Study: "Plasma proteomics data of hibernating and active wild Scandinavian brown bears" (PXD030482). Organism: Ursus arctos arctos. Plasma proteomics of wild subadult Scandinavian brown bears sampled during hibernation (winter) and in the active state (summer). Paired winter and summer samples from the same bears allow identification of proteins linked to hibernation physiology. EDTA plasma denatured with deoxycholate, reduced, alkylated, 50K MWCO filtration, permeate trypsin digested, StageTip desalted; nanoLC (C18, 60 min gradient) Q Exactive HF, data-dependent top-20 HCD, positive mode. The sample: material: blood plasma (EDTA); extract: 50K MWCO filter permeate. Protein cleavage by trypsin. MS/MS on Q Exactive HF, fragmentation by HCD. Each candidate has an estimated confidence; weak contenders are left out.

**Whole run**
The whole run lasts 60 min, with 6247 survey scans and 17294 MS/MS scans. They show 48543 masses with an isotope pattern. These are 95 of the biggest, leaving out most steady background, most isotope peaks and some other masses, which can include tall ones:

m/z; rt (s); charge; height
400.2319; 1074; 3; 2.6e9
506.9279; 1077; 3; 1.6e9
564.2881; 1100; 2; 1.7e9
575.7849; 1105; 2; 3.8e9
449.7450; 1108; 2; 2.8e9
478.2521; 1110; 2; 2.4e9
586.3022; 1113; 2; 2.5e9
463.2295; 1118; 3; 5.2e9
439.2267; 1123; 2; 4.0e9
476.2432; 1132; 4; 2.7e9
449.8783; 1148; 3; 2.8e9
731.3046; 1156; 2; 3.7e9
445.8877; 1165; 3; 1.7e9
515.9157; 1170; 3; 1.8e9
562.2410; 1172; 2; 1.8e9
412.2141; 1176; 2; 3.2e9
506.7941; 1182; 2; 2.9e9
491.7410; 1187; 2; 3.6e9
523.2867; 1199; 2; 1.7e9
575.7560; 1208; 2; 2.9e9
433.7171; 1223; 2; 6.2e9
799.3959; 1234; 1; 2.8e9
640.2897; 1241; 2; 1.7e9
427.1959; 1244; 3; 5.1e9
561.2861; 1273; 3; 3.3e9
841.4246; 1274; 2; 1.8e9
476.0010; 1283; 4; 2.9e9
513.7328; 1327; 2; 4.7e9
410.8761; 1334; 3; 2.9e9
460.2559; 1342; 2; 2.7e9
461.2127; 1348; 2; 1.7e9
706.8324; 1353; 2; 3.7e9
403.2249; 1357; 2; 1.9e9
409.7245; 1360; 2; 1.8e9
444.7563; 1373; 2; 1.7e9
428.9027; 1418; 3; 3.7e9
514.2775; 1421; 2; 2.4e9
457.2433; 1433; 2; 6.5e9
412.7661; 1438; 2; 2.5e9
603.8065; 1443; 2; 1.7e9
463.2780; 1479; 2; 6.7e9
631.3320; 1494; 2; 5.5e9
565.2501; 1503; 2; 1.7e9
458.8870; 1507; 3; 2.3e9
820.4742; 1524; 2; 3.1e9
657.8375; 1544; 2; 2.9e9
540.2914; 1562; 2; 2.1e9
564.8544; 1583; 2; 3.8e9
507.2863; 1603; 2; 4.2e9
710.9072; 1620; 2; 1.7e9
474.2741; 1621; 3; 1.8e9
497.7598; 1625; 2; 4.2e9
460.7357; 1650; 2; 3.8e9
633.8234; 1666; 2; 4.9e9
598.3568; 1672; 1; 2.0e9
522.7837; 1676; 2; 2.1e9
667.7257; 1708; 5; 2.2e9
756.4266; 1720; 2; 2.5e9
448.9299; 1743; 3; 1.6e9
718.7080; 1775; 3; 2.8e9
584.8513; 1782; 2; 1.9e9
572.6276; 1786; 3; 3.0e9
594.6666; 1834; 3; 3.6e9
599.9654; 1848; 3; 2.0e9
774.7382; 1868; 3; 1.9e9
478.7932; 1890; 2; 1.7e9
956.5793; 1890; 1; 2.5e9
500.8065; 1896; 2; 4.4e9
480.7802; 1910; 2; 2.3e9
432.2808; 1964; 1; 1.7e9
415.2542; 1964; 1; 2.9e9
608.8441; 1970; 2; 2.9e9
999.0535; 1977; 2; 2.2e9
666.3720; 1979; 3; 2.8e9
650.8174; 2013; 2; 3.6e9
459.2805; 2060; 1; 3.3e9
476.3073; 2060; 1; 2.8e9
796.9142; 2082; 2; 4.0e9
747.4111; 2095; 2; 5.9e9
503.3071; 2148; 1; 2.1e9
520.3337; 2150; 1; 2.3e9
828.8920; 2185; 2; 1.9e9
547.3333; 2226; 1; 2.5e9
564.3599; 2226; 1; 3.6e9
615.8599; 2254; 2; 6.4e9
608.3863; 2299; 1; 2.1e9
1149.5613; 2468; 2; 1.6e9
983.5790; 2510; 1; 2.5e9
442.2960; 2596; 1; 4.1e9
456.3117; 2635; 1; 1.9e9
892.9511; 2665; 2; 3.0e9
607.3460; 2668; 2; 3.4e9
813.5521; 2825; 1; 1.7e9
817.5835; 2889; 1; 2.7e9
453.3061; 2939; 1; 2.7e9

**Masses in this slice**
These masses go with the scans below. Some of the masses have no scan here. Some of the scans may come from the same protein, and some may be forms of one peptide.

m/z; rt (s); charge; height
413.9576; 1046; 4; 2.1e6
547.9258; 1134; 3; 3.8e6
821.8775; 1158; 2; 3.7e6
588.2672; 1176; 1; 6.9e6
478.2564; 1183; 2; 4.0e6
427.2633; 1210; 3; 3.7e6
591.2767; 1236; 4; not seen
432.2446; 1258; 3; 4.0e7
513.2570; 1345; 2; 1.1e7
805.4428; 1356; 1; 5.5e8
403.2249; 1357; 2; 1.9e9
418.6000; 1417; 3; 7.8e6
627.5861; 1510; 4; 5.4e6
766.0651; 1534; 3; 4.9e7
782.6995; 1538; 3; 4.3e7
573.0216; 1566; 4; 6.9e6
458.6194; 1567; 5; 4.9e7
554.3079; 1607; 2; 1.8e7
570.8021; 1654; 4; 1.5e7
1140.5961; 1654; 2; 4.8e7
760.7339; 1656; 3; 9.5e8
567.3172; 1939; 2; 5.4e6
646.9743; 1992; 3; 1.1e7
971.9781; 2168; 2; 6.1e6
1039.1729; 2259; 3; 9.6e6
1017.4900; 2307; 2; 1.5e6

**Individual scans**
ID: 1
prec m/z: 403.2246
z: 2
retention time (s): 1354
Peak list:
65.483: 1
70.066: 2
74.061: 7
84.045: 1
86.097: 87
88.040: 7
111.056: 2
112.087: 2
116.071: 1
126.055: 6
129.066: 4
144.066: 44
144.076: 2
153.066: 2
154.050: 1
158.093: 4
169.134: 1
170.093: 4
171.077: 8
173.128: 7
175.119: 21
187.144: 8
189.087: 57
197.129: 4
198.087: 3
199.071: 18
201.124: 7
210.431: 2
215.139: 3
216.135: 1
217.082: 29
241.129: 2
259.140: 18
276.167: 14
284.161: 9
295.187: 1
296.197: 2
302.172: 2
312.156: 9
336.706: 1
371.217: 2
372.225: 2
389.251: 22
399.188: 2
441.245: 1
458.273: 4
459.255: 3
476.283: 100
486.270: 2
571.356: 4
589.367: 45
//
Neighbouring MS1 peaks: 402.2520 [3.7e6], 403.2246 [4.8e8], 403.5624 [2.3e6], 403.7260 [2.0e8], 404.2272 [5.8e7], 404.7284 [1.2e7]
Candidate peptides:
1. DTLSITR, probability 0.99
Source protein: Ig-like domain-containing protein (A0A452RR23, Ursus americanus)
Assignments:
* 175.119 = y1
* 276.167 = y2
* 389.251 = y3
* 476.283 = y4
* 589.367 = y5
* 295.187 = y5(2+)
* 217.082 = b2
* 158.093 = y1-NH3
* 259.140 = y2-NH3
* 372.225 = y3-NH3
* 458.273 = y4-H2O
* 459.255 = y4-NH3
* 571.356 = y5-H2O
* 336.706 = y6-H2O(2+)
* 199.071 = b2-H2O
* 312.156 = b3-H2O
* 399.188 = b4-H2O
* 88.040 = a1
* 189.087 = a2
* 302.172 = a3
* 173.128 = LS-CO internal
* 187.144 = TL-CO internal
* 197.129 = TL-H2O internal
* 201.124 = LS internal
* 215.139 = TL internal
* 74.061 = immonium T
* 86.097 = immonium L/I
* 112.087 = immonium R-NH3

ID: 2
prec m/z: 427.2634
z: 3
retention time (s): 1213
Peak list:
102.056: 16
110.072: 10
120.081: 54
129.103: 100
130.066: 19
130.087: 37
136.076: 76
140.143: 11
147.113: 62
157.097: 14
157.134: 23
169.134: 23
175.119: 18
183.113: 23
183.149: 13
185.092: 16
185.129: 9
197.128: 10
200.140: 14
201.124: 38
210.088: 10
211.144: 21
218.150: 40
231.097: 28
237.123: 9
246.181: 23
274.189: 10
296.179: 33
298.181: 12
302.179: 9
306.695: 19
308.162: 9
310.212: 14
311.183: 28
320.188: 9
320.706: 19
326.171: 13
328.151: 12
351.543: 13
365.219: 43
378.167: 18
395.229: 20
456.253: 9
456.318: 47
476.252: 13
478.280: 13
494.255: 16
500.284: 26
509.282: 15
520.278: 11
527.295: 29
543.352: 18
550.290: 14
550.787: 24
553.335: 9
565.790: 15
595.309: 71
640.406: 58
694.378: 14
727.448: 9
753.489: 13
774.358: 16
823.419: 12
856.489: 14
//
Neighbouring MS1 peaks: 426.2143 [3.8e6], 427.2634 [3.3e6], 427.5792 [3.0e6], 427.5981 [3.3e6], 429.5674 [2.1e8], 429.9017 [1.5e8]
Candidate peptides:
1. VNNKALPSPIVK, probability 0.99
Source protein: a variant or close relative of Ig-like domain-containing protein (A0A452RR23, Ursus americanus)
Assignments:
* 147.113 = y1
* 246.181 = y2
* 456.318 = y4
* 543.352 = y5
* 640.406 = y6
* 320.706 = y6(2+)
* 753.489 = y7
* 456.253 = b4
* 527.295 = b5
* 129.103 = y1-H2O
* 130.087 = y1-NH3
* 509.282 = b5-H2O
* 310.212 = PIV internal
* 395.229 = LPSP internal

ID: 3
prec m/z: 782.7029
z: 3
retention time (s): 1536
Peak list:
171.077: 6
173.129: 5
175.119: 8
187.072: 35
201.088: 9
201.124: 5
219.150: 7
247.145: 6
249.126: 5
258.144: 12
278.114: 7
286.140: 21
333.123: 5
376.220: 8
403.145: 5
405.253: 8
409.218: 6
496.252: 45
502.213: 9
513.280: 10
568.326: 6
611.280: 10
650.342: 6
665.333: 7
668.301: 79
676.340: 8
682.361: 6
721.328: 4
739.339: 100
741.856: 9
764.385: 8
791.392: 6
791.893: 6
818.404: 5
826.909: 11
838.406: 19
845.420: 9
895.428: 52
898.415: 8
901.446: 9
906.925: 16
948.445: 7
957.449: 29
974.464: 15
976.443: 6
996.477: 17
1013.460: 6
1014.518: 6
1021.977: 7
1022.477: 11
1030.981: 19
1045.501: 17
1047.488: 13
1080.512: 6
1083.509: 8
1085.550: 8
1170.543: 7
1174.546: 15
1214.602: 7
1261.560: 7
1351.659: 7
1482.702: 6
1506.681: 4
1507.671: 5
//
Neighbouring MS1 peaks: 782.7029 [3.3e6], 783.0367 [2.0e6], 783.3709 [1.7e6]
Candidate peptides:
1. GEVFTC(cam)AVMHEALHNHHTQK, probability 0.99
Source protein: Ig-like domain-containing protein (A0A452RR23, Ursus americanus)
Assignments:
* 376.220 = y3
* 513.280 = y4
* 650.342 = y5
* 764.385 = y6
* 901.446 = y7
* 1014.518 = y8
* 1085.550 = y9
* 1214.602 = y10
* 1351.659 = y11
* 676.340 = y11(2+)
* 1482.702 = y12
* 741.856 = y12(2+)
* 791.392 = y13(2+)
* 826.909 = y14(2+)
* 906.925 = y15(2+)
* 957.449 = y16(2+)
* 1030.981 = y17(2+)
* 1080.512 = y18(2+)
* 187.072 = b2
* 286.140 = b3
* 496.252 = y4-NH3
* 818.404 = y14-NH3(2+)
* 898.415 = y15-NH3(2+)
* 948.445 = y16-H2O(2+)
* 1021.977 = y17-H2O(2+)
* 1022.477 = y17-NH3(2+)
* 258.144 = a3
* 333.123 = TC(cam)A internal
* 791.893 = y13(2+) isotope
Likely co-fragmented peptide: KYIYNYEAESSTGVAGDSFSR/3 at m/z 782.03, with y1 175.119, b3 405.253, y3 409.218, y5 611.280, y6 668.301, b5 682.361, y7 739.339, y8 838.406, b6 845.420, y9 895.428, b7 974.464, y10 996.477, b8 1045.501, y11 1083.509, y12 1170.543, b9 1174.546, b13 1506.681

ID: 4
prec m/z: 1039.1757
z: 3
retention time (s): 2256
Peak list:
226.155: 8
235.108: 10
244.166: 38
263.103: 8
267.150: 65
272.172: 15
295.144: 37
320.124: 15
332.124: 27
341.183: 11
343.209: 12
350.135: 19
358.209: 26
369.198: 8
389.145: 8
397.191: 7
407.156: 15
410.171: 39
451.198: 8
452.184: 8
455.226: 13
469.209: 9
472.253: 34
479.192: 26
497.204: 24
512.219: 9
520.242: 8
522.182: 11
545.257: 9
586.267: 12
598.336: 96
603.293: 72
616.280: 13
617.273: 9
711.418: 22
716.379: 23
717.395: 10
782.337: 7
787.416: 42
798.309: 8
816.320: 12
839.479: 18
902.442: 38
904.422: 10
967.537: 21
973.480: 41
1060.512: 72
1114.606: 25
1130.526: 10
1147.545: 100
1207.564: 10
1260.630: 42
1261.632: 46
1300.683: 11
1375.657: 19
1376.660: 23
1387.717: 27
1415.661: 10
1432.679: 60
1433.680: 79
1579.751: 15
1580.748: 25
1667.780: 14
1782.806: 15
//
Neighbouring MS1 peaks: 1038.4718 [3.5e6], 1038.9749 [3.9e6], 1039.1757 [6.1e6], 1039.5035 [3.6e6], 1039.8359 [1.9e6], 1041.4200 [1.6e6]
Candidate peptides:
1. VTIS(-h2o)C(cam)TGSSSNIGGYYVSWFQQLPGTAPR, probability 0.05
2. VTISC(cam)TGS(-h2o)SSNIGGYYVSWFQQLPGTAPR, probability 0.05
3. VTISC(cam)TGSS(-h2o)SNIGGYYVSWFQQLPGTAPR, probability 0.05
4. VTISC(cam)TGSSS(-h2o)NIGGYYVSWFQQLPGTAPR, probability 0.05
Source protein: Ig-like domain-containing protein (A0A452R3D9, Ursus americanus), if the peptide is right
Assignments (best match):
* 272.172 = y2
* 343.209 = y3
* 598.336 = y6
* 711.418 = y7
* 839.479 = y8
* 967.537 = y9
* 1114.606 = y10
* 1300.683 = y11
* 1387.717 = y12

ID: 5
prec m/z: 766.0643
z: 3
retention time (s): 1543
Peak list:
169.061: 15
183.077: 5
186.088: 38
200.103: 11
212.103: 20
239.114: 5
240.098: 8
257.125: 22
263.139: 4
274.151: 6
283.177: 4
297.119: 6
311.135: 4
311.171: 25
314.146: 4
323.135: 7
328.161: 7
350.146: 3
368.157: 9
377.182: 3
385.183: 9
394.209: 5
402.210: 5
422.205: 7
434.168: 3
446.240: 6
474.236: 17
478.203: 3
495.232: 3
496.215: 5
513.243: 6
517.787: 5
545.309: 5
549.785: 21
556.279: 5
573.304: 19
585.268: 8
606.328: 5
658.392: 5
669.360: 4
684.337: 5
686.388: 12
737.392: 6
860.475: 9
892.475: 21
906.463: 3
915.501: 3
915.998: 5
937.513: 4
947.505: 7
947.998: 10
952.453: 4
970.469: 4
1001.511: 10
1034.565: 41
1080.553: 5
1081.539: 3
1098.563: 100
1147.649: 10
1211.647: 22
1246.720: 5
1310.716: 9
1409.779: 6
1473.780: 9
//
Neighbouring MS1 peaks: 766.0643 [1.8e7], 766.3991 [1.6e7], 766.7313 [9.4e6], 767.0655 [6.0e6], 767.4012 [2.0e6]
Candidate peptides:
1. GQAQQPNVYVLPPPRDEM(ox)IK, probability 0.90
Source protein: Ig-like domain-containing protein (A0A452RR23, Ursus americanus)
Assignments:
* 1001.511 = y8
* 1098.563 = y9
* 549.785 = y9(2+)
* 1211.647 = y10
* 606.328 = y10(2+)
* 1310.716 = y11
* 1473.780 = y12
* 737.392 = y12(2+)
* 892.475 = y15(2+)
* 186.088 = b2
* 257.125 = b3
* 385.183 = b4
* 513.243 = b5
* 937.513 = y8-CH4SO
* 1034.565 = y9-CH4SO
* 1080.553 = y9-H2O
* 1081.539 = y9-NH3
* 517.787 = y9-CH4SO(2+)
* 1147.649 = y10-CH4SO
* 1246.720 = y11-CH4SO
* 1409.779 = y12-CH4SO
* 860.475 = y15-CH4SO(2+)
* 947.505 = y16-H2O(2+)
* 947.998 = y16-NH3(2+)
* 169.061 = b2-NH3
* 239.114 = b3-H2O
* 240.098 = b3-NH3
* 368.157 = b4-NH3
* 495.232 = b5-H2O
* 496.215 = b5-NH3
* 200.103 = QA internal
* 212.103 = PN internal
* 263.139 = VY internal
* 311.171 = PNV internal
* 328.161 = QAQ internal
* 377.182 = NVY internal
* 474.236 = PNVY internal
* 573.304 = PNVYV internal
* 686.388 = PNVYVL internal

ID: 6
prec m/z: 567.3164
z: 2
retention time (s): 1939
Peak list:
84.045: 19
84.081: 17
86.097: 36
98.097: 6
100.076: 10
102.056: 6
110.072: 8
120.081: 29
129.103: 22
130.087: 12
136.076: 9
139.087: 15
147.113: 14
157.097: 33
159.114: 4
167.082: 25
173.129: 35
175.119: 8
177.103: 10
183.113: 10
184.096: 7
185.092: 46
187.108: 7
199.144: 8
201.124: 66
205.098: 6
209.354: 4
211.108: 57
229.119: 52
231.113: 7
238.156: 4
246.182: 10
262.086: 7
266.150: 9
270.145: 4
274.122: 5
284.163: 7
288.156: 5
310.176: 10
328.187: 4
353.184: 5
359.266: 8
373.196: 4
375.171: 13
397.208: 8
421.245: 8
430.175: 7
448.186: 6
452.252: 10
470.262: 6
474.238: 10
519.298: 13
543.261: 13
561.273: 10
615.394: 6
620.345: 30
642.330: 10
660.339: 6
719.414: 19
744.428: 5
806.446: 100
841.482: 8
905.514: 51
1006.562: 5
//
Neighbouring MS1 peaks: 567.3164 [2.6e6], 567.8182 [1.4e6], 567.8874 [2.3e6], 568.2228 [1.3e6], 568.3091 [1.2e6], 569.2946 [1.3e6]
Candidate peptides:
1. (+26)-TTVSVTC(cam)LVK, probability 0.80
Source protein: Ig-like domain-containing protein (A0A452RR23, Ursus americanus), if the peptide is right
Assignments:
* 147.113 = y1
* 246.182 = y2
* 359.266 = y3
* 519.298 = y4
* 620.345 = y5
* 719.414 = y6
* 806.446 = y7
* 905.514 = y8
* 1006.562 = y9
* 229.119 = b2
* 328.187 = b3
* 129.103 = y1-H2O
* 130.087 = y1-NH3
* 211.108 = b2-H2O
* 310.176 = b3-H2O
* 397.208 = b4-H2O
* 100.076 = a1
* 201.124 = a2
* 159.114 = VS-CO internal
* 187.108 = VS internal
* 262.086 = TC(cam) internal
* 270.145 = TVS-H2O internal
* 274.122 = C(cam)L internal
* 288.156 = TVS internal
* 375.171 = TC(cam)L internal
* 448.186 = SVTC(cam) internal
* 474.238 = VTC(cam)L internal
* 84.081 = immonium K-NH3
* 86.097 = immonium L/I

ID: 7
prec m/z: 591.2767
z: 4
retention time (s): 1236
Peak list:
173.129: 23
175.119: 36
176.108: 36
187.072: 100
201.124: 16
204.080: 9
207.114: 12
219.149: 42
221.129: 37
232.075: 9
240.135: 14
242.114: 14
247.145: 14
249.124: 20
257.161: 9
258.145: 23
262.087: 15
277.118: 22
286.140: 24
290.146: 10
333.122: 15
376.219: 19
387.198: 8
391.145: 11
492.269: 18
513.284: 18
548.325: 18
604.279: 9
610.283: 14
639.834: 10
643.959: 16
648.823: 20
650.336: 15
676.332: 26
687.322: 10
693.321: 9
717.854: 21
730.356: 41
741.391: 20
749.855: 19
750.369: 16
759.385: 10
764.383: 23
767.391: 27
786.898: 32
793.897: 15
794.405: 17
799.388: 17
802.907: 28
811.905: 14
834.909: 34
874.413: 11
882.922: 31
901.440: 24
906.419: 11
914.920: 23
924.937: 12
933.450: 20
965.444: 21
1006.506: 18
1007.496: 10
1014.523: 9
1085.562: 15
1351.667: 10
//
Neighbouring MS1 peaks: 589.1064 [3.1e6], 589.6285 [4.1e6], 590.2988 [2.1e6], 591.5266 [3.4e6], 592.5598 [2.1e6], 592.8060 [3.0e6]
Relative to scan 3, the neutral mass is about 15.99 Da heavier. Recurring here: scan 3's y4, y5, y6, y7, y8, y9, y11 and y11(2+). Shifted by that mass, divided by the ion's charge: that scan's y12(2+) to 749.855, y13(2+) to 799.388, y14(2+) to 834.909, y15(2+) to 914.920, y16(2+) to 965.444.
Candidate peptides:
1. GEVFTC(cam)AVM(ox)HEALHNHHTQK, probability 0.99
Source protein: Ig-like domain-containing protein (A0A452RR23, Ursus americanus)
Assignments:
* 376.219 = y3
* 513.284 = y4
* 650.336 = y5
* 764.383 = y6
* 901.440 = y7
* 1014.523 = y8
* 1085.562 = y9
* 1351.667 = y11
* 676.332 = y11(2+)
* 749.855 = y12(2+)
* 799.388 = y13(2+)
* 834.909 = y14(2+)
* 914.920 = y15(2+)
* 610.283 = y15(3+)
* 965.444 = y16(2+)
* 643.959 = y16(3+)
* 187.072 = b2
* 286.140 = b3
* 257.161 = y2-H2O
* 717.854 = y12-CH4SO(2+)
* 767.391 = y13-CH4SO(2+)
* 802.907 = y14-CH4SO(2+)
* 882.922 = y15-CH4SO(2+)
* 933.450 = y16-CH4SO(2+)
* 258.145 = a3
* 333.122 = TC(cam)A internal

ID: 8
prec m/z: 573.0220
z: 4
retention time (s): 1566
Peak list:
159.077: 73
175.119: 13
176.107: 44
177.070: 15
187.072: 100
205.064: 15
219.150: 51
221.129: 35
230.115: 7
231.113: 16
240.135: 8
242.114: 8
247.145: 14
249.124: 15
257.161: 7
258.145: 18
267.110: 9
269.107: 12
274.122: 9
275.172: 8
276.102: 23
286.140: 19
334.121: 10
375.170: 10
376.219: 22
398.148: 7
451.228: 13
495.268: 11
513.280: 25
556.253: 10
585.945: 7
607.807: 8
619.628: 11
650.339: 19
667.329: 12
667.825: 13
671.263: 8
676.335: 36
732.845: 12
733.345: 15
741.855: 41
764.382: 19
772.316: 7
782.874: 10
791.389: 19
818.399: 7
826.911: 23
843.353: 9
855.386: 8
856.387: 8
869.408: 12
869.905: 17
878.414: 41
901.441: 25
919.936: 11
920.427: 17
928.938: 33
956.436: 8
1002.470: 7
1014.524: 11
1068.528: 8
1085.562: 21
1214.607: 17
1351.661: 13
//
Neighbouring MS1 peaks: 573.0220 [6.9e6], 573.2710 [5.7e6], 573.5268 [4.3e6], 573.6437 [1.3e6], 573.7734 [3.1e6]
Relative to scan 3, this peptide measures about 57.03 Da lighter. Shared peaks include that scan's y8, y9, y10, y11, y11(2+), y12(2+), y13(2+) and y14(2+). Moved by the same mass, divided by the ion's charge: scan 3's y15(2+) to 878.414, y16(2+) to 928.938, y17(2+) to 1002.470.
Candidate peptides:
1. GEVFTCAVMHEALHNHHTQK, probability 0.99
Source protein: Ig-like domain-containing protein (A0A452RR23, Ursus americanus)
Assignments:
* 275.172 = y2
* 376.219 = y3
* 513.280 = y4
* 650.339 = y5
* 764.382 = y6
* 901.441 = y7
* 451.228 = y7(2+)
* 1014.524 = y8
* 1085.562 = y9
* 1214.607 = y10
* 607.807 = y10(2+)
* 1351.661 = y11
* 676.335 = y11(2+)
* 741.855 = y12(2+)
* 791.389 = y13(2+)
* 826.911 = y14(2+)
* 878.414 = y15(2+)
* 585.945 = y15(3+)
* 928.938 = y16(2+)
* 619.628 = y16(3+)
* 1002.470 = y17(2+)
* 187.072 = b2
* 286.140 = b3
* 257.161 = y2-H2O
* 495.268 = y4-H2O
* 1068.528 = y9-NH3
* 667.329 = y11-H2O(2+)
* 667.825 = y11-NH3(2+)
* 732.845 = y12-H2O(2+)
* 733.345 = y12-NH3(2+)
* 782.874 = y13-NH3(2+)
* 818.399 = y14-NH3(2+)
* 869.408 = y15-H2O(2+)
* 869.905 = y15-NH3(2+)
* 919.936 = y16-H2O(2+)
* 920.427 = y16-NH3(2+)
* 159.077 = a2
* 258.145 = a3
* 177.070 = TC-CO internal
* 205.064 = TC internal
* 219.150 = VF-CO internal
* 221.129 = FT-CO internal
* 230.115 = TQ internal
* 231.113 = FT-H2O internal
* 247.145 = VF internal
* 249.124 = FT internal
* 267.110 = HE internal
* 269.107 = MH internal
* 274.122 = CAV internal
* 276.102 = TCA internal
* 375.170 = TCAV internal
* 398.148 = MHE internal

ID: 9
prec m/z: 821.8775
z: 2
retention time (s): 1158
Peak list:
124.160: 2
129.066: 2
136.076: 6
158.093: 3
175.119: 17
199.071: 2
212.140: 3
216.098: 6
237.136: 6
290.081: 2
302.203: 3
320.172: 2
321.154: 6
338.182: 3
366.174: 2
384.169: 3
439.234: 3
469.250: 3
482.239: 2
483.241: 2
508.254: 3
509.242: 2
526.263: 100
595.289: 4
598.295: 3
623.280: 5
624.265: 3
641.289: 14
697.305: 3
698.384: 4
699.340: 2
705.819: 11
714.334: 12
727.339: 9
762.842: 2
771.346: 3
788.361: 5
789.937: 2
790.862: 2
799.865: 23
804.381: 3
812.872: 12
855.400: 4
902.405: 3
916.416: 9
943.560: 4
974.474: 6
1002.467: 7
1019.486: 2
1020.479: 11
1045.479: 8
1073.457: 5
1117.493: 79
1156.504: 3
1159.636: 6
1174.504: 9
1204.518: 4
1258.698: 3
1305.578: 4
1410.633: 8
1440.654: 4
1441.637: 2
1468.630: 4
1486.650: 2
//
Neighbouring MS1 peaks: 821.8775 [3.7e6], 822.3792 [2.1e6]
Candidate peptides:
1. TNPREEQFN(deam)STYR, probability 0.99
Source protein: Ig-like domain-containing protein (A0A452RR23, Ursus americanus)
Assignments:
* 175.119 = y1
* 338.182 = y2
* 439.234 = y3
* 526.263 = y4
* 641.289 = y5
* 788.361 = y6
* 916.416 = y7
* 1174.504 = y9
* 714.334 = y11(2+)
* 771.346 = y12(2+)
* 216.098 = b2
* 469.250 = b4
* 598.295 = b5
* 727.339 = b6
* 855.400 = b7
* 1002.467 = b8
* 1117.493 = b9
* 1204.518 = b10
* 1305.578 = b11
* 1468.630 = b12
* 158.093 = y1-NH3
* 320.172 = y2-H2O
* 321.154 = y2-NH3
* 508.254 = y4-H2O
* 509.242 = y4-NH3
* 623.280 = y5-H2O
* 624.265 = y5-NH3
* 1156.504 = y9-H2O
* 1410.633 = y11-NH3
* 705.819 = y11-NH3(2+)
* 762.842 = y12-NH3(2+)
* 199.071 = b2-NH3
* 699.340 = a6
* 974.474 = a8
* 812.872 = precursor-H2O(2+)
* 136.076 = immonium Y

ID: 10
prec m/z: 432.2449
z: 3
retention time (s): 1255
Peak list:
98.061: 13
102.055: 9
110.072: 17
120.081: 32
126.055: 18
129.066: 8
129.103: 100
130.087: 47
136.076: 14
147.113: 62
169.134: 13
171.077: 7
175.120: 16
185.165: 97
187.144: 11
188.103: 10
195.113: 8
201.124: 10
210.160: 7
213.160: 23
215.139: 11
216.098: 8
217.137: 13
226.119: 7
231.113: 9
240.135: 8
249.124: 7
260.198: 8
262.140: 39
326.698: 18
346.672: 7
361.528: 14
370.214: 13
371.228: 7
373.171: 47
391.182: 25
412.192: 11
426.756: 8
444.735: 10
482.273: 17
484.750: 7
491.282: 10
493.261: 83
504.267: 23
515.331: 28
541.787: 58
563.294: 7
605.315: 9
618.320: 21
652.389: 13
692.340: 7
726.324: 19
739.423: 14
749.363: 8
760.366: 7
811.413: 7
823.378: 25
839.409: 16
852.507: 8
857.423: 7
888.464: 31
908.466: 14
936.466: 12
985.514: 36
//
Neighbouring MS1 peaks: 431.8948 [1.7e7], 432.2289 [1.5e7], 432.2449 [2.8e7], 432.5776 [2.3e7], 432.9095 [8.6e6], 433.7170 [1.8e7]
Candidate peptides:
1. VLPPPRDEMIK, probability 0.99
Source protein: Ig-like domain-containing protein (A0A452RR23, Ursus americanus)
Assignments:
* 147.113 = y1
* 260.198 = y2
* 888.464 = y7
* 444.735 = y7(2+)
* 985.514 = y8
* 493.261 = y8(2+)
* 541.787 = y9(2+)
* 361.528 = y9(3+)
* 213.160 = b2
* 129.103 = y1-H2O
* 130.087 = y1-NH3
* 484.750 = y8-NH3(2+)
* 185.165 = a2
* 563.294 = PPPRD internal
* 692.340 = PPPRDE internal
* 726.324 = PPRDEM internal
* 102.055 = immonium E

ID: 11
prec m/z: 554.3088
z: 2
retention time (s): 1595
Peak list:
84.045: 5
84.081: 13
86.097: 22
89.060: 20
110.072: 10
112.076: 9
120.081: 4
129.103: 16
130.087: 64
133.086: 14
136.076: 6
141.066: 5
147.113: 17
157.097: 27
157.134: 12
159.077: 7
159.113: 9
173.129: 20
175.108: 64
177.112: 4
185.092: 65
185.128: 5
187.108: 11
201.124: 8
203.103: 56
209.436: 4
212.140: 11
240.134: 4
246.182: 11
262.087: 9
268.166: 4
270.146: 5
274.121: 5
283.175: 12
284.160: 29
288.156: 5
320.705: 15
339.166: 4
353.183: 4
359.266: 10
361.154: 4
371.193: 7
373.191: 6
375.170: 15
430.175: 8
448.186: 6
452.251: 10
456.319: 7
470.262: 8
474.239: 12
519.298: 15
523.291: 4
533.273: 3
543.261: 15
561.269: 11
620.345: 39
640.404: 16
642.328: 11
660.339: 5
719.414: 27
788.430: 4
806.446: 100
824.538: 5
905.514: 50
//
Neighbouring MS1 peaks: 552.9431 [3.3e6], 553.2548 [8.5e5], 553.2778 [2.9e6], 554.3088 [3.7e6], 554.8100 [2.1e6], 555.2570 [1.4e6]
Candidate peptides:
1. TTVSVTC(cam)LVK, probability 0.99
Source protein: Ig-like domain-containing protein (A0A452RR23, Ursus americanus)
Assignments:
* 147.113 = y1
* 246.182 = y2
* 359.266 = y3
* 519.298 = y4
* 620.345 = y5
* 719.414 = y6
* 806.446 = y7
* 905.514 = y8
* 203.103 = b2
* 129.103 = y1-H2O
* 130.087 = y1-NH3
* 788.430 = y7-H2O
* 185.092 = b2-H2O
* 284.160 = b3-H2O
* 371.193 = b4-H2O
* 470.262 = b5-H2O
* 175.108 = a2
* 159.113 = VS-CO internal
* 173.129 = TV-CO internal
* 187.108 = VS internal
* 201.124 = TV internal
* 262.087 = TC(cam) internal
* 270.146 = TVS-H2O internal
* 274.121 = C(cam)L internal
* 288.156 = TVS internal
* 361.154 = VTC(cam) internal
* 373.191 = C(cam)LV internal
* 375.170 = TC(cam)L internal
* 448.186 = SVTC(cam) internal
* 474.239 = VTC(cam)L internal
* 84.081 = immonium K-NH3
* 86.097 = immonium L/I

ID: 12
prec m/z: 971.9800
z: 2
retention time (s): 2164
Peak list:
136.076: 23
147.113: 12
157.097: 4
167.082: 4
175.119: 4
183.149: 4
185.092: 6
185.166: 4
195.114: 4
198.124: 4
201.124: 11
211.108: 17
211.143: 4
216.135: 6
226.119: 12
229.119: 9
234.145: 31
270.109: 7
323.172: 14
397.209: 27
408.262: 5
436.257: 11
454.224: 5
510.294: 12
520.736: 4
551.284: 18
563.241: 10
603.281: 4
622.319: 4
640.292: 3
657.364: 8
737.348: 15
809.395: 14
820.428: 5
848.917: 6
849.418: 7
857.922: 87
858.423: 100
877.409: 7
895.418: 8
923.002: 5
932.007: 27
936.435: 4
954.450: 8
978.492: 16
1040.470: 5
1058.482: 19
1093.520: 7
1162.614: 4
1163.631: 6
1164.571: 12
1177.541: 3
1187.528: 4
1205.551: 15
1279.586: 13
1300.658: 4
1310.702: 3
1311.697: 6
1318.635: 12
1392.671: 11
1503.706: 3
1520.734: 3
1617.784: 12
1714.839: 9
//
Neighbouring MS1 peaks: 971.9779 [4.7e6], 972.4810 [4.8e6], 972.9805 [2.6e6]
Candidate peptides:
1. (+26)-TTPPQLDADGTYFLYSK, probability 0.85
Source protein: Ig-like domain-containing protein (A0A452RR23, Ursus americanus)
Assignments:
* 147.113 = y1
* 234.145 = y2
* 397.209 = y3
* 510.294 = y4
* 657.364 = y5
* 820.428 = y6
* 978.492 = y8
* 1093.520 = y9
* 1279.586 = y11
* 640.292 = y11(2+)
* 1392.671 = y12
* 1520.734 = y13
* 1617.784 = y14
* 809.395 = y14(2+)
* 1714.839 = y15
* 857.922 = y15(2+)
* 229.119 = b2
* 551.284 = b5
* 216.135 = y2-H2O
* 1503.706 = y13-NH3
* 848.917 = y15-H2O(2+)
* 211.108 = b2-H2O
* 201.124 = a2
* 195.114 = PP internal
* 198.124 = PQ-CO internal
* 226.119 = PQ internal
* 323.172 = PPQ internal
* 436.257 = PPQL internal
* 622.319 = PPQLDA internal
* 136.076 = immonium Y
* 849.418 = y15-H2O(2+) isotope
* 858.423 = y15(2+) isotope

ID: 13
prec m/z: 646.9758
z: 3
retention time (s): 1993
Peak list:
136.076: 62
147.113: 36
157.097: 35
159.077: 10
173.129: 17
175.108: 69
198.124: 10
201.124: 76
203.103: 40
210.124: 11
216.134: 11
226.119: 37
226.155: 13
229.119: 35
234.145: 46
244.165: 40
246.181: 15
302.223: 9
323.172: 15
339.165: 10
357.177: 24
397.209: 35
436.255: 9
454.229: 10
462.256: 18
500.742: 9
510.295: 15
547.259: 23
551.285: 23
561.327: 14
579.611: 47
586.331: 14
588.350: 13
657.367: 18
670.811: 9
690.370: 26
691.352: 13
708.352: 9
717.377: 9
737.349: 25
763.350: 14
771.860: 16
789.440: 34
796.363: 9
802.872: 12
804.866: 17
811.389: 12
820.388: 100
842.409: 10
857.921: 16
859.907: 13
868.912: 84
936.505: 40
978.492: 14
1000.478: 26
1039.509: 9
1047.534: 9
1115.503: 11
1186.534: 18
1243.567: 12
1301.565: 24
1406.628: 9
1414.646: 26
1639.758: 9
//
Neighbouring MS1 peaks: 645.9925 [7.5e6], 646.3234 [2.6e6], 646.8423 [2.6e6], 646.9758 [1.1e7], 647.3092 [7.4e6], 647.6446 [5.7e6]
Candidate peptides: unassigned

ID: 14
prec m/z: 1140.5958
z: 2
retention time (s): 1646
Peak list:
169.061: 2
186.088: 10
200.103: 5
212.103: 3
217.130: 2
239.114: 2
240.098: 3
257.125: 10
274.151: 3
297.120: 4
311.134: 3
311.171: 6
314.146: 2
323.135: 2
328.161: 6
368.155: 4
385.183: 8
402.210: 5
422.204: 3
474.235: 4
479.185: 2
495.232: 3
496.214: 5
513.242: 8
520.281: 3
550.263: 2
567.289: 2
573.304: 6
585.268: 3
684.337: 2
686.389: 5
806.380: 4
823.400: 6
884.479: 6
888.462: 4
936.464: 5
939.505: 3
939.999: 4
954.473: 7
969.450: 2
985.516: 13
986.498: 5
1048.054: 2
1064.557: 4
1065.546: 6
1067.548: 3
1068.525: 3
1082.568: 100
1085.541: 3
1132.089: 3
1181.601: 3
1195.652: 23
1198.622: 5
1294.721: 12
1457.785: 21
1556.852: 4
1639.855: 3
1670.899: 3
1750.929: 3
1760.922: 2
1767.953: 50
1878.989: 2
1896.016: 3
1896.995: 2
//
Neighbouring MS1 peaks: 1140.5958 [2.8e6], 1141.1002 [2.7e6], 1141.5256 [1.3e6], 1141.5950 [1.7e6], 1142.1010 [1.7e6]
Relative to scan 5, the neutral mass is about 15.99 Da lighter. Shared peaks include that scan's b2, b3, b4 and b5. Shifted by that mass: that scan's y8 to 985.516, y9 to 1082.568, y10 to 1195.652, y11 to 1294.721, y12 to 1457.785.
Candidate peptides:
1. GQAQQPNVYVLPPPRDEMIK, probability 0.99
Source protein: Ig-like domain-containing protein (A0A452RR23, Ursus americanus)
Assignments:
* 520.281 = y4
* 888.462 = y7
* 985.516 = y8
* 1082.568 = y9
* 1195.652 = y10
* 1294.721 = y11
* 1457.785 = y12
* 1556.852 = y13
* 1670.899 = y14
* 1767.953 = y15
* 884.479 = y15(2+)
* 1896.016 = y16
* 1048.054 = y18(2+)
* 186.088 = b2
* 257.125 = b3
* 385.183 = b4
* 513.242 = b5
* 823.400 = b8
* 1085.541 = b10
* 1198.622 = b11
* 1760.922 = b16
* 1067.548 = b19(2+)
* 1064.557 = y9-H2O
* 1065.546 = y9-NH3
* 1750.929 = y15-NH3
* 1878.989 = y16-NH3
* 939.505 = y16-H2O(2+)
* 939.999 = y16-NH3(2+)
* 169.061 = b2-NH3
* 239.114 = b3-H2O
* 240.098 = b3-NH3
* 368.155 = b4-NH3
* 495.232 = b5-H2O
* 496.214 = b5-NH3
* 806.380 = b8-NH3
* 969.450 = b9-NH3
* 1181.601 = b11-NH3
* 1132.089 = precursor-NH3(2+)
* 200.103 = QA internal
* 212.103 = PN internal
* 311.171 = PNV internal
* 328.161 = QAQ internal
* 474.235 = PNVY internal
* 573.304 = PNVYV internal
* 686.389 = PNVYVL internal

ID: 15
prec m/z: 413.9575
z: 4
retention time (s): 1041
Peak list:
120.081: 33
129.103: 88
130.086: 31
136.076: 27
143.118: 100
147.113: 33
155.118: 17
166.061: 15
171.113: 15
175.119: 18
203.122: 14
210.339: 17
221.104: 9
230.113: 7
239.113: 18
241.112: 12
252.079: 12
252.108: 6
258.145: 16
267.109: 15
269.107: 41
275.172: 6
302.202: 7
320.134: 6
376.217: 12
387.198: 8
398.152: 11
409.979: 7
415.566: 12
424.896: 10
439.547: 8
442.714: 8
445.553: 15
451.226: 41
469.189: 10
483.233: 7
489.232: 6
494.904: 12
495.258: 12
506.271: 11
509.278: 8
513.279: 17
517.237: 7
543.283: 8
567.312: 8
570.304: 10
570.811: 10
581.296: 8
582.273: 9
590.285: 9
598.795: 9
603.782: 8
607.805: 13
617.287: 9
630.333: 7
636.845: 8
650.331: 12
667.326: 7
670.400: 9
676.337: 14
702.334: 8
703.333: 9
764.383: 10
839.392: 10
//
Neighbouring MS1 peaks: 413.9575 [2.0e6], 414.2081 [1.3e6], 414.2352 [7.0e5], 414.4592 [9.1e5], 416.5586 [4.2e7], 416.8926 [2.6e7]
Relative to scan 8, the neutral mass is about 636.26 Da lighter. Shared peaks include scan 8's y2, y3, y4, y5, y6, y7(2+), y10(2+) and y11(2+).
Candidate peptides:
1. AVMHEALHNHHTQK, probability 0.99
Source protein: Ig-like domain-containing protein (A0A452RR23, Ursus americanus)
Assignments:
* 147.113 = y1
* 275.172 = y2
* 376.217 = y3
* 513.279 = y4
* 650.331 = y5
* 764.383 = y6
* 451.226 = y7(2+)
* 543.283 = y9(2+)
* 607.805 = y10(2+)
* 676.337 = y11(2+)
* 494.904 = y12(3+)
* 171.113 = b2
* 129.103 = y1-H2O
* 130.086 = y1-NH3
* 258.145 = y2-NH3
* 442.714 = y7-NH3(2+)
* 598.795 = y10-H2O(2+)
* 667.326 = y11-H2O(2+)
* 143.118 = a2
* 398.152 = MHE internal
* 469.189 = MHEA internal

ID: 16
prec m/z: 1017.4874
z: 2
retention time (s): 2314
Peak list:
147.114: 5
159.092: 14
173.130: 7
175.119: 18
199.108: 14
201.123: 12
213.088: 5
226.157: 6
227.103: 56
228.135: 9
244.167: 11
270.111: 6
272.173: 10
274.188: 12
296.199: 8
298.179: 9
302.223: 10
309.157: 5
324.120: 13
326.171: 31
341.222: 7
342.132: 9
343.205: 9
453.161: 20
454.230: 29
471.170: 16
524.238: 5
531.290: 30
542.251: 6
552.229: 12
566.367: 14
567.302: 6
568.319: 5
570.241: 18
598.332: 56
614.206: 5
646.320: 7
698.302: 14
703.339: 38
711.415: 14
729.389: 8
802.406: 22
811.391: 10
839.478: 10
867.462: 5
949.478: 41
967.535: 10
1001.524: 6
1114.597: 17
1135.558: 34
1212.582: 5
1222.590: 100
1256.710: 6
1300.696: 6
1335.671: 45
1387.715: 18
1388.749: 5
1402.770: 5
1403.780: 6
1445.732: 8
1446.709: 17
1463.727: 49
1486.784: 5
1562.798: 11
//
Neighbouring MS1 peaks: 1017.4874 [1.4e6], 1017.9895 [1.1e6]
Candidate peptides:
1. EDPQ(deam)VQISWFVGDQEVR picked at isotope +1, probability 0.90
Source protein: a variant or close relative of Ig-like domain-containing protein (A0A452RR23, Ursus americanus)
Assignments:
* 175.119 = y1
* 274.188 = y2
* 531.290 = y4
* 646.320 = y5
* 703.339 = y6
* 802.406 = y7
* 949.478 = y8
* 1135.558 = y9
* 1222.590 = y10
* 1335.671 = y11
* 1463.727 = y12
* 1562.798 = y13
* 342.132 = b3
* 471.170 = b4
* 570.241 = b5
* 698.302 = b6
* 811.391 = b7
* 1445.732 = y12-H2O
* 1446.709 = y12-NH3
* 324.120 = b3-H2O
* 453.161 = b4-H2O
* 552.229 = b5-H2O
* 173.130 = IS-CO internal
* 199.108 = PQ(deam)-CO internal
* 201.123 = IS internal
* 213.088 = DP internal
* 227.103 = PQ(deam) internal
* 228.135 = VQ internal
* 326.171 = PQ(deam)V internal
* 341.222 = VQI internal
* 454.230 = PQ(deam)VQ internal
* 159.092 = immonium W

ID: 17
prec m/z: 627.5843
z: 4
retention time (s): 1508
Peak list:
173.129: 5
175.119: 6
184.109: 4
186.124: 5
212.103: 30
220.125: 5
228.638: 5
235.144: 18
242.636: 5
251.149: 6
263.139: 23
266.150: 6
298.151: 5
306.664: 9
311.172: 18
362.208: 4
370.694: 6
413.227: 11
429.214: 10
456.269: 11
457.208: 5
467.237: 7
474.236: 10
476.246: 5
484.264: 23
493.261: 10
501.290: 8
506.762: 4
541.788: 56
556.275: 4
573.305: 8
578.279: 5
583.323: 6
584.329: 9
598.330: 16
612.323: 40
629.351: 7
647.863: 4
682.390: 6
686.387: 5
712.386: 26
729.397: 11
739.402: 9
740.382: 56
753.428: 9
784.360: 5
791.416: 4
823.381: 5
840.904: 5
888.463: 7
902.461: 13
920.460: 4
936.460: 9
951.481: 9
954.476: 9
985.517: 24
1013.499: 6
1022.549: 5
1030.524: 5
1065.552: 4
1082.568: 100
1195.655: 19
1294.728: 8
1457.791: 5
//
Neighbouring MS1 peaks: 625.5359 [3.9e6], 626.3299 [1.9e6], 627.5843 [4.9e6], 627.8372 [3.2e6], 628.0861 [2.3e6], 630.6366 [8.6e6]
Compared with scan 14, the neutral mass is about 227.13 Da heavier. The peaks in common include scan 14's y7, y8, y9, y10, y11 and y12. Shifted by that mass: that scan's b2 to 413.227 (b4 here), b3 to 484.264 (b5 here), b4 to 612.323 (b6 here), b5 to 740.382 (b7 here).
Candidate peptides:
1. ARGQAQQPNVYVLPPPRDEMIK, probability 0.99
Source protein: Ig-like domain-containing protein (A0A452RR23, Ursus americanus)
Assignments:
* 791.416 = y6
* 888.463 = y7
* 985.517 = y8
* 493.261 = y8(2+)
* 1082.568 = y9
* 541.788 = y9(2+)
* 1195.655 = y10
* 598.330 = y10(2+)
* 1294.728 = y11
* 647.863 = y11(2+)
* 1457.791 = y12
* 729.397 = y12(2+)
* 413.227 = b4
* 484.264 = b5
* 242.636 = b5(2+)
* 612.323 = b6
* 306.664 = b6(2+)
* 740.382 = b7
* 370.694 = b7(2+)
* 951.481 = b9
* 476.246 = b9(2+)
* 1065.552 = y9-NH3
* 467.237 = b5-NH3
* 298.151 = b6-NH3(2+)
* 456.269 = a5
* 584.329 = a6
* 712.386 = a7
* 184.109 = PN-CO internal
* 212.103 = PN internal
* 235.144 = VY-CO internal
* 263.139 = VY internal
* 311.172 = PNV internal
* 362.208 = VYV internal
* 474.236 = PNVY internal
* 573.305 = PNVYV internal
* 686.387 = PNVYVL internal

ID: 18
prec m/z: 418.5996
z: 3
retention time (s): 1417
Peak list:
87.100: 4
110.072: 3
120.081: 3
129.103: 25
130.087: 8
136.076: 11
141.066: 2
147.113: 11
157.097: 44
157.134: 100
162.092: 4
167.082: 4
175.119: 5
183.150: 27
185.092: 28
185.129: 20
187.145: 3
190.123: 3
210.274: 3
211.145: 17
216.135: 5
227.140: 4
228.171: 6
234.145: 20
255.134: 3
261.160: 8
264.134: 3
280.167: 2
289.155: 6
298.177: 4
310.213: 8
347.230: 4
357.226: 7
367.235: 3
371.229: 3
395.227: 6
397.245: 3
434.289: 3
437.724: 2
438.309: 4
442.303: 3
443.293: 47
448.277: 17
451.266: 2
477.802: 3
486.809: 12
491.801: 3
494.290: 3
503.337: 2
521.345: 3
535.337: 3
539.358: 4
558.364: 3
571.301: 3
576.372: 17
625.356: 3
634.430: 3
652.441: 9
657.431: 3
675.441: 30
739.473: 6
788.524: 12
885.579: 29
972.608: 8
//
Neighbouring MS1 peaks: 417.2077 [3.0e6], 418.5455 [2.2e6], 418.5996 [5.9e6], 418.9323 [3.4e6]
Candidate peptides:
1. ALPSPIVKTISK, probability 0.99
Source protein: a variant or close relative of Ig-like domain-containing protein (A0A452RR23, Ursus americanus)
Assignments:
* 147.113 = y1
* 234.145 = y2
* 347.230 = y3
* 448.277 = y4
* 576.372 = y5
* 675.441 = y6
* 788.524 = y7
* 885.579 = y8
* 443.293 = y8(2+)
* 972.608 = y9
* 486.809 = y9(2+)
* 535.337 = y10(2+)
* 357.226 = y10(3+)
* 185.129 = b2
* 129.103 = y1-H2O
* 130.087 = y1-NH3
* 216.135 = y2-H2O
* 558.364 = y5-H2O
* 657.431 = y6-H2O
* 434.289 = y8-H2O(2+)
* 477.802 = y9-H2O(2+)
* 157.134 = a2
* 157.097 = PS-CO internal
* 167.082 = PS-H2O internal
* 183.150 = LP-CO internal
* 185.092 = PS internal
* 211.145 = LP internal
* 228.171 = VK internal
* 280.167 = LPS-H2O internal
* 298.177 = LPS internal
* 310.213 = PIV internal
* 395.227 = LPSP internal
* 397.245 = SPIV internal
* 438.309 = PIVK internal
* 442.303 = IVKT internal
* 539.358 = PIVKT internal
* 652.441 = PIVKTI internal

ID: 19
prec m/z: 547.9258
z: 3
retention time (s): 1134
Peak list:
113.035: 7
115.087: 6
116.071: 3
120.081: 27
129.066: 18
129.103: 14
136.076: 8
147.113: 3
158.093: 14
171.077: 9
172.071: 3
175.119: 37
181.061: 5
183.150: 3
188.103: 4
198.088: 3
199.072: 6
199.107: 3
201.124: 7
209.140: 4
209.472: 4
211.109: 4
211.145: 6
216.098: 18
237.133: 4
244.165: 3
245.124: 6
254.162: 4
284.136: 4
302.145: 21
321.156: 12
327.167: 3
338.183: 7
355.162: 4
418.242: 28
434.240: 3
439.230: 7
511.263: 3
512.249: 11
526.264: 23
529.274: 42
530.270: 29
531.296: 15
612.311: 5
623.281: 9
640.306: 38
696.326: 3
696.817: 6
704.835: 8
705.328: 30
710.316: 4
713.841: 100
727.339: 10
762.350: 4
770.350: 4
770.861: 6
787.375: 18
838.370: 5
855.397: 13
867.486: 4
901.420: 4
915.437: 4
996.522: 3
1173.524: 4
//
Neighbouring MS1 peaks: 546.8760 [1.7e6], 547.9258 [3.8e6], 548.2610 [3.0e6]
Relative to scan 9, this peptide measures about 0.98 Da lighter. Recurring here: that scan's b2, b6, b7, y1, y2, y3 and y4. Shifted by that mass, divided by the ion's charge: that scan's y5 to 640.306, y6 to 787.375, y7 to 915.437, y9 to 1173.524, y11(2+) to 713.841.
Candidate peptides:
1. TNPREEQFNSTYR, probability 0.99
Source protein: Ig-like domain-containing protein (A0A452RR23, Ursus americanus)
Assignments:
* 175.119 = y1
* 338.183 = y2
* 439.230 = y3
* 526.264 = y4
* 640.306 = y5
* 787.375 = y6
* 915.437 = y7
* 1173.524 = y9
* 713.841 = y11(2+)
* 770.861 = y12(2+)
* 216.098 = b2
* 727.339 = b6
* 855.397 = b7
* 158.093 = y1-NH3
* 321.156 = y2-NH3
* 623.281 = y5-NH3
* 770.350 = y6-NH3
* 704.835 = y11-H2O(2+)
* 705.328 = y11-NH3(2+)
* 762.350 = y12-NH3(2+)
* 198.088 = b2-H2O
* 199.072 = b2-NH3
* 710.316 = b6-NH3
* 838.370 = b7-NH3
* 188.103 = a2
* 254.162 = PR internal
* 512.249 = PREE internal
* 120.081 = immonium F
* 136.076 = immonium Y

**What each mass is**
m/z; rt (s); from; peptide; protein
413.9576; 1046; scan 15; AVMHEALHNHHTQK; Ig-like domain-containing protein (A0A452RR23)
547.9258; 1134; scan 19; TNPREEQFNSTYR; Ig-like domain-containing protein (A0A452RR23)
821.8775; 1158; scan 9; TNPREEQFN(deam)STYR; Ig-like domain-containing protein (A0A452RR23)
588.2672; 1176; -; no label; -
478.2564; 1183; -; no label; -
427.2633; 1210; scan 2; VNNKALPSPIVK; a variant or close relative of Ig-like domain-containing protein (A0A452RR23)
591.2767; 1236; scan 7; GEVFTC(cam)AVM(ox)HEALHNHHTQK; Ig-like domain-containing protein (A0A452RR23)
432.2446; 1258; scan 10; VLPPPRDEMIK; Ig-like domain-containing protein (A0A452RR23)
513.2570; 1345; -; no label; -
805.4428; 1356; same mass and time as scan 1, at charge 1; DTLSITR; Ig-like domain-containing protein (A0A452RR23)
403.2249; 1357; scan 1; DTLSITR; Ig-like domain-containing protein (A0A452RR23)
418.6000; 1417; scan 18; ALPSPIVKTISK; a variant or close relative of Ig-like domain-containing protein (A0A452RR23)
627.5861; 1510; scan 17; ARGQAQQPNVYVLPPPRDEMIK; Ig-like domain-containing protein (A0A452RR23)
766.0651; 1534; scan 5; GQAQQPNVYVLPPPRDEM(ox)IK; Ig-like domain-containing protein (A0A452RR23)
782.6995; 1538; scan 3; GEVFTC(cam)AVMHEALHNHHTQK; Ig-like domain-containing protein (A0A452RR23)
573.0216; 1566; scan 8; GEVFTCAVMHEALHNHHTQK; Ig-like domain-containing protein (A0A452RR23)
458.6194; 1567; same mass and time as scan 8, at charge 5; GEVFTCAVMHEALHNHHTQK; Ig-like domain-containing protein (A0A452RR23)
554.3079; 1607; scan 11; TTVSVTC(cam)LVK; Ig-like domain-containing protein (A0A452RR23)
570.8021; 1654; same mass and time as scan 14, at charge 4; GQAQQPNVYVLPPPRDEMIK; Ig-like domain-containing protein (A0A452RR23)
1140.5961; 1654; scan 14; GQAQQPNVYVLPPPRDEMIK; Ig-like domain-containing protein (A0A452RR23)
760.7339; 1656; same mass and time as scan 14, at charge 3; GQAQQPNVYVLPPPRDEMIK; Ig-like domain-containing protein (A0A452RR23)
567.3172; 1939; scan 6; (+26)-TTVSVTC(cam)LVK (uncertain); Ig-like domain-containing protein (A0A452RR23), if the peptide is right
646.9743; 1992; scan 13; no label; -
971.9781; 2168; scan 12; (+26)-TTPPQLDADGTYFLYSK; Ig-like domain-containing protein (A0A452RR23)
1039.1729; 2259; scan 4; VTIS(-h2o)C(cam)TGSSSNIGGYYVSWFQQLPGTAPR (only a guess); Ig-like domain-containing protein (A0A452R3D9), if the peptide is right
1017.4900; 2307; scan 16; EDPQ(deam)VQISWFVGDQEVR picked at isotope +1; a variant or close relative of Ig-like domain-containing protein (A0A452RR23)

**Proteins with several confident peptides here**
- Scans 1, 2, 3, 5, 7, 8, 9, 10, 11, 12, 14, 15, 16, 17, 18 and 19: 12 peptides of Ig-like domain-containing protein (A0A452RR23, Ursus americanus) or of its close relatives. Scan 6 may belong here too.